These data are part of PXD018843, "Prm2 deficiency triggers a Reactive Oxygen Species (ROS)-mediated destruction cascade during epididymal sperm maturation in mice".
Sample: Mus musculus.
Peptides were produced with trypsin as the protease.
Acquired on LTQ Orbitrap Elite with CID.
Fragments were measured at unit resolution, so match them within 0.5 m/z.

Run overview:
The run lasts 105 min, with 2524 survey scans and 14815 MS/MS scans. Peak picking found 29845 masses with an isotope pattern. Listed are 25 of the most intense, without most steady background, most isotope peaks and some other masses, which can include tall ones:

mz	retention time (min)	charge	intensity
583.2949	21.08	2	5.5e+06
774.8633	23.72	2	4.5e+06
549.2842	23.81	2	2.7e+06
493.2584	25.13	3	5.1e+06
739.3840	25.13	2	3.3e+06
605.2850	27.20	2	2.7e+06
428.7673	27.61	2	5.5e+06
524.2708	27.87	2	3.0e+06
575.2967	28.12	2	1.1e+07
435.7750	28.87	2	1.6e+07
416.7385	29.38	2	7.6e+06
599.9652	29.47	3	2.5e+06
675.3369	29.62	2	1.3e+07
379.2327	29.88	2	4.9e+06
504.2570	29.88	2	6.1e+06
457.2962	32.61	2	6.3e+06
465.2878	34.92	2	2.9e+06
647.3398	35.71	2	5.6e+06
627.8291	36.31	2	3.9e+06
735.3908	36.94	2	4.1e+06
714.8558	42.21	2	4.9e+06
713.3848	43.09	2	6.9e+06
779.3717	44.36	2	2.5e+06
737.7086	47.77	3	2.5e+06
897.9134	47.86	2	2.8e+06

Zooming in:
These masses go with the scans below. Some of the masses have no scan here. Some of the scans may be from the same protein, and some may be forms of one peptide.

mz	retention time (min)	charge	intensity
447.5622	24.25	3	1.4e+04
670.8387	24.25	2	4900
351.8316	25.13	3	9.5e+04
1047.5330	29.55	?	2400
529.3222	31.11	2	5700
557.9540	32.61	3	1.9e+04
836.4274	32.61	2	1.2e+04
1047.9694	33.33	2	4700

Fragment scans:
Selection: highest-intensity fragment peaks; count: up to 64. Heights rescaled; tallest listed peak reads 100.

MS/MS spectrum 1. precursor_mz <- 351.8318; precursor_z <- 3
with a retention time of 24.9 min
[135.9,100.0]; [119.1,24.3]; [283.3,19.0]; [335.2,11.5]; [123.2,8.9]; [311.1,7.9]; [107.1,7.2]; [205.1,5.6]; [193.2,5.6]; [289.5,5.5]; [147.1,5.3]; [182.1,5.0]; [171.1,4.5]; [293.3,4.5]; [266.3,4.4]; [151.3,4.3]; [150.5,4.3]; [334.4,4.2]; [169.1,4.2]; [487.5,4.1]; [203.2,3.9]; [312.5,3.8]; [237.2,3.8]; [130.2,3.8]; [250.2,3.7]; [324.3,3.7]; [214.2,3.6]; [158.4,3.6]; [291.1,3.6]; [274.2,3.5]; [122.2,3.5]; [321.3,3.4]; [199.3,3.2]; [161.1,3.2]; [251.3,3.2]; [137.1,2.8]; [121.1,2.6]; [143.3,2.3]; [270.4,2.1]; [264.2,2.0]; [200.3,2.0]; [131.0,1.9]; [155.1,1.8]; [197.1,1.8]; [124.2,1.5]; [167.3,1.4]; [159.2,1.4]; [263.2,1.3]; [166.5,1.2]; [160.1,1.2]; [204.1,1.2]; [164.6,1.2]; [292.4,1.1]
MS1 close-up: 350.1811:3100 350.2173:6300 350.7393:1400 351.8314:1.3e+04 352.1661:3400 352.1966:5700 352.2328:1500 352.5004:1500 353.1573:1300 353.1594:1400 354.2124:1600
Peaks accounted for: nothing assigned
Assignment: unidentified

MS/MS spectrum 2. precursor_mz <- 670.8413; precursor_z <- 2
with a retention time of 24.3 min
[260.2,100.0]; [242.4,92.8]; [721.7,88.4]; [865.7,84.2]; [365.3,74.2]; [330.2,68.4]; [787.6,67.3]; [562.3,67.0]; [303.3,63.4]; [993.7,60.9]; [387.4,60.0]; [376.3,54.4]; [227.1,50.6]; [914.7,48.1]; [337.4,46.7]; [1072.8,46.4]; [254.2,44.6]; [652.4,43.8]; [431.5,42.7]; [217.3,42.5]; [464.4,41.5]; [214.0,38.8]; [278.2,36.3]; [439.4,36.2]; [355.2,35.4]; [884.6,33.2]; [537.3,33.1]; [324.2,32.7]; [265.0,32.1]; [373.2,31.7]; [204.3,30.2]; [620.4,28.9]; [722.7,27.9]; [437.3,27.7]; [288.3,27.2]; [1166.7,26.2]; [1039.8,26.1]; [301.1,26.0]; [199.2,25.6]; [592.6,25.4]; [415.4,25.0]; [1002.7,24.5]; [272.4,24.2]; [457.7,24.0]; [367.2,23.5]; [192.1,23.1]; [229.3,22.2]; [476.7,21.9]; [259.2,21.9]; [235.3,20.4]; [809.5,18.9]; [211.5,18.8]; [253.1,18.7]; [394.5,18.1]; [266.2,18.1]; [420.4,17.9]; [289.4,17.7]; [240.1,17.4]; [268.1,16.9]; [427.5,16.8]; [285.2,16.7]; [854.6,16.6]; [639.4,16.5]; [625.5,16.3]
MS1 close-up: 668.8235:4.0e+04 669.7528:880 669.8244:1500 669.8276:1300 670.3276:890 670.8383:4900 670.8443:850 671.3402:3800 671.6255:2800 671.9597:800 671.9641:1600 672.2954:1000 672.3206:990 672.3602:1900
Peaks accounted for: [(303.3, "y(2) +QR"), (537.3, "y(4) +PH"), (721.7, "y(6) +PS"), (865.7, "y(8) +GS"), (993.7, "y(9) +Q"), (235.3, "b(2) +FS"), (476.7, "b(4) +LQ"), (620.4, "b(6) +GS"), (1166.7, "b(11)"), (217.3, "b(2)-H2O"), (722.7, "y(6) 13C")]
Assignment: FSLQGSPSPHQR
Probability correct: 0.98
Protein: Sperm head and tail associated protein (Nsun4, C4P6S0)

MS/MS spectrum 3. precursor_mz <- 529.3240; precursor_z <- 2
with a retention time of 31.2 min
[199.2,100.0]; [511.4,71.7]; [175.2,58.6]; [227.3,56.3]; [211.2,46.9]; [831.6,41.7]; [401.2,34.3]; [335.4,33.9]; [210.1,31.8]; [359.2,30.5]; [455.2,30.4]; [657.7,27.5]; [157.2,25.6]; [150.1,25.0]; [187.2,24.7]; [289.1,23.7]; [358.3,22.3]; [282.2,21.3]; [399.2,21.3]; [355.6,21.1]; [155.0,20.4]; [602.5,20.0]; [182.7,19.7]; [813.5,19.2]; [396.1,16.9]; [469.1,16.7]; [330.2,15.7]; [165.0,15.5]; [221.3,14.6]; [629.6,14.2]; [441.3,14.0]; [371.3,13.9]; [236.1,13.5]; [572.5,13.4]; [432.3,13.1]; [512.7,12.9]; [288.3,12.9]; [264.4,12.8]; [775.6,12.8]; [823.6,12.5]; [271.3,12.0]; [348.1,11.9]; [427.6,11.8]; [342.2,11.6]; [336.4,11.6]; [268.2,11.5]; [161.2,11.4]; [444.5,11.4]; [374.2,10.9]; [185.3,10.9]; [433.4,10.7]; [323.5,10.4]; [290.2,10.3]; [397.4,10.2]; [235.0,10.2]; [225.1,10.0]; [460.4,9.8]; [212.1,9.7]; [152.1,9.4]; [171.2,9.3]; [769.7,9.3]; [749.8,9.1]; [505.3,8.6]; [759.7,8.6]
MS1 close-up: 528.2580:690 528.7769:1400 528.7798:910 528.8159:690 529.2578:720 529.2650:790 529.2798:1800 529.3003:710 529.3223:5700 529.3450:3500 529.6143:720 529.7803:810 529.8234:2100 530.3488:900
Peaks accounted for: [(175.2, "y(1) +R"), (288.3, "y(2) +L"), (359.2, "y(3) +A"), (572.5, "y(5) +NV"), (831.6, "y(8) +ATS"), (227.3, "b(2) +IL"), (399.2, "b(4) +AT"), (157.2, "y(1)-H2O"), (271.3, "y(2)-NH3"), (441.3, "y(4)-NH3"), (199.2, "a(2)"), (371.3, "a(4)")]
Assignment: ILATSNVALR
Probability correct: 0.98
Protein: Dynein axonemal intermediate chain 7 (Dnai7, Q6TDU8)

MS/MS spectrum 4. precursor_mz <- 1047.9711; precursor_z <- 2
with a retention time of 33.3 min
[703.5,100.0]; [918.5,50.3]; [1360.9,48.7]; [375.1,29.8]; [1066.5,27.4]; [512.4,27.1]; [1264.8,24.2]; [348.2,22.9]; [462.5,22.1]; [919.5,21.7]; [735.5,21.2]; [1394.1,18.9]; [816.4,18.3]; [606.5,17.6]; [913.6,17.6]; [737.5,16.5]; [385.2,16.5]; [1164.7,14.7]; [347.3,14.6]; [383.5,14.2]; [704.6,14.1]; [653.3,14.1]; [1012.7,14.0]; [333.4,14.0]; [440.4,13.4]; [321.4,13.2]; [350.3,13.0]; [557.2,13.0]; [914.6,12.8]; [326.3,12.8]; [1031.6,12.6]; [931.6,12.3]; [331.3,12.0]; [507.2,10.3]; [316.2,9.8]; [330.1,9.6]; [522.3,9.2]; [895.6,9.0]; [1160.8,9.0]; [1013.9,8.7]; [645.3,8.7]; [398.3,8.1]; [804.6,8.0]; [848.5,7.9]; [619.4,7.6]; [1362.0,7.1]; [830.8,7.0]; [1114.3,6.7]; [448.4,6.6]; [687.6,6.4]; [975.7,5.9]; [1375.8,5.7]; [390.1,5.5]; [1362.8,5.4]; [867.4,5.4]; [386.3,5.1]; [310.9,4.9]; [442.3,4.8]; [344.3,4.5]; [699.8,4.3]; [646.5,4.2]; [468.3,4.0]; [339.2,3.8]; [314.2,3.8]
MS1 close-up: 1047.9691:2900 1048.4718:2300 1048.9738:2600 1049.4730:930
Peaks accounted for: [(347.3, "y(3) +EAK"), (462.5, "y(4) +D"), (606.5, "y(6) +GS"), (703.5, "y(7) +P"), (918.5, "y(9) +SQ"), (1164.7, "y(11) +VF"), (1360.9, "y(13) +PV"), (735.5, "b(7)"), (931.6, "b(9) +PV"), (1264.8, "b(12) +VFS"), (385.2, "b(4)-H2O"), (913.6, "b(9)-H2O"), (1012.7, "b(10)-H2O"), (1160.8, "b(11)-NH3"), (1375.8, "b(13)-NH3"), (522.3, "a(5)"), (804.6, "a(8)"), (386.3, "b(4)-H2O 13C"), (704.6, "y(7) 13C"), (919.5, "y(9) 13C"), (1013.9, "b(10)-H2O 13C"), (1362.0, "y(13) 13C")]
Assignment: EASDM[Oxidation]GQPVVFSQPGSDEAK
Probability correct: 0.90
Protein: Iron-sulfur cluster transfer protein NUBPL (Nubpl, Q9CWD8)

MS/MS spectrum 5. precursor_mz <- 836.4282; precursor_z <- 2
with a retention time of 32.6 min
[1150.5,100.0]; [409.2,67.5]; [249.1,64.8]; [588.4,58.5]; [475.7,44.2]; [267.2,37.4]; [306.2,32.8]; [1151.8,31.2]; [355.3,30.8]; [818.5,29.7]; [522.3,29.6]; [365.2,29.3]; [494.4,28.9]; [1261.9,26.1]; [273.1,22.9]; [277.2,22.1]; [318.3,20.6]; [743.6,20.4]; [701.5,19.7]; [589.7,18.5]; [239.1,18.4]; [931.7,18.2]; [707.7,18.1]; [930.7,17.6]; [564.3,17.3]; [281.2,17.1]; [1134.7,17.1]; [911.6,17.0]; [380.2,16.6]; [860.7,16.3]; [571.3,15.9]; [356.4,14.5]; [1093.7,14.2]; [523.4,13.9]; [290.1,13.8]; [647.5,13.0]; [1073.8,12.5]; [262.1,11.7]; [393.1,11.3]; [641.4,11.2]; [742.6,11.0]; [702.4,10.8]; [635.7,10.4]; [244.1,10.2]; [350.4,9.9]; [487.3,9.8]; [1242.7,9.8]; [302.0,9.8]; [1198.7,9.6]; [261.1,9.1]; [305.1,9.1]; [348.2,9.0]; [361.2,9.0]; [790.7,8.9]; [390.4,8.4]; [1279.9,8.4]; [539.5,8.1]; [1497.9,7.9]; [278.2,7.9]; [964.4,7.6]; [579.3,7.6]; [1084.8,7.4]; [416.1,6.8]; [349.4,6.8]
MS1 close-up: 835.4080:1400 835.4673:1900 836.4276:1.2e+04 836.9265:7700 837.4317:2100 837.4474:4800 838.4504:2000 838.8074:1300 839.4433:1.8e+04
Peaks accounted for: [(290.1, "y(2) +DR"), (588.4, "y(5) +IAN"), (701.5, "y(6) +I"), (930.7, "y(8) +TQ"), (1093.7, "y(9) +Y"), (1150.5, "y(10) +G"), (1279.9, "y(11) +E"), (393.1, "b(4)"), (522.3, "b(5) +E"), (579.3, "b(6) +G"), (742.6, "b(7) +Y"), (1084.8, "b(10) +TQI"), (1497.9, "b(14)"), (273.1, "y(2)-NH3"), (571.3, "y(5)-NH3"), (365.2, "a(4)"), (494.4, "a(5)"), (523.4, "b(5) 13C"), (702.4, "y(6) 13C")]
Assignment: IAAHEGYTQIIANDR
Probability correct: 0.99
Protein: Protein Flattop (Cfap126, Q6P8X9)

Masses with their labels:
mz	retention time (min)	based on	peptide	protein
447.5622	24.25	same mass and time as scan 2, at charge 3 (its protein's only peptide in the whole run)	FSLQGSPSPHQR	Nsun4 (rests on one peptide)
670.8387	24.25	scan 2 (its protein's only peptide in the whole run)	FSLQGSPSPHQR	Nsun4 (rests on one peptide)
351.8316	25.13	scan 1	unknown	-
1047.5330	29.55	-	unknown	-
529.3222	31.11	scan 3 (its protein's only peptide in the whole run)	ILATSNVALR	Dnai7 (rests on one peptide)
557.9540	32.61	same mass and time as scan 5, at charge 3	IAAHEGYTQIIANDR	Cfap126
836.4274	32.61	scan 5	IAAHEGYTQIIANDR	Cfap126
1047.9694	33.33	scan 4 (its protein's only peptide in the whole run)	EASDM[Oxidation]GQPVVFSQPGSDEAK	Nubpl (rests on one peptide)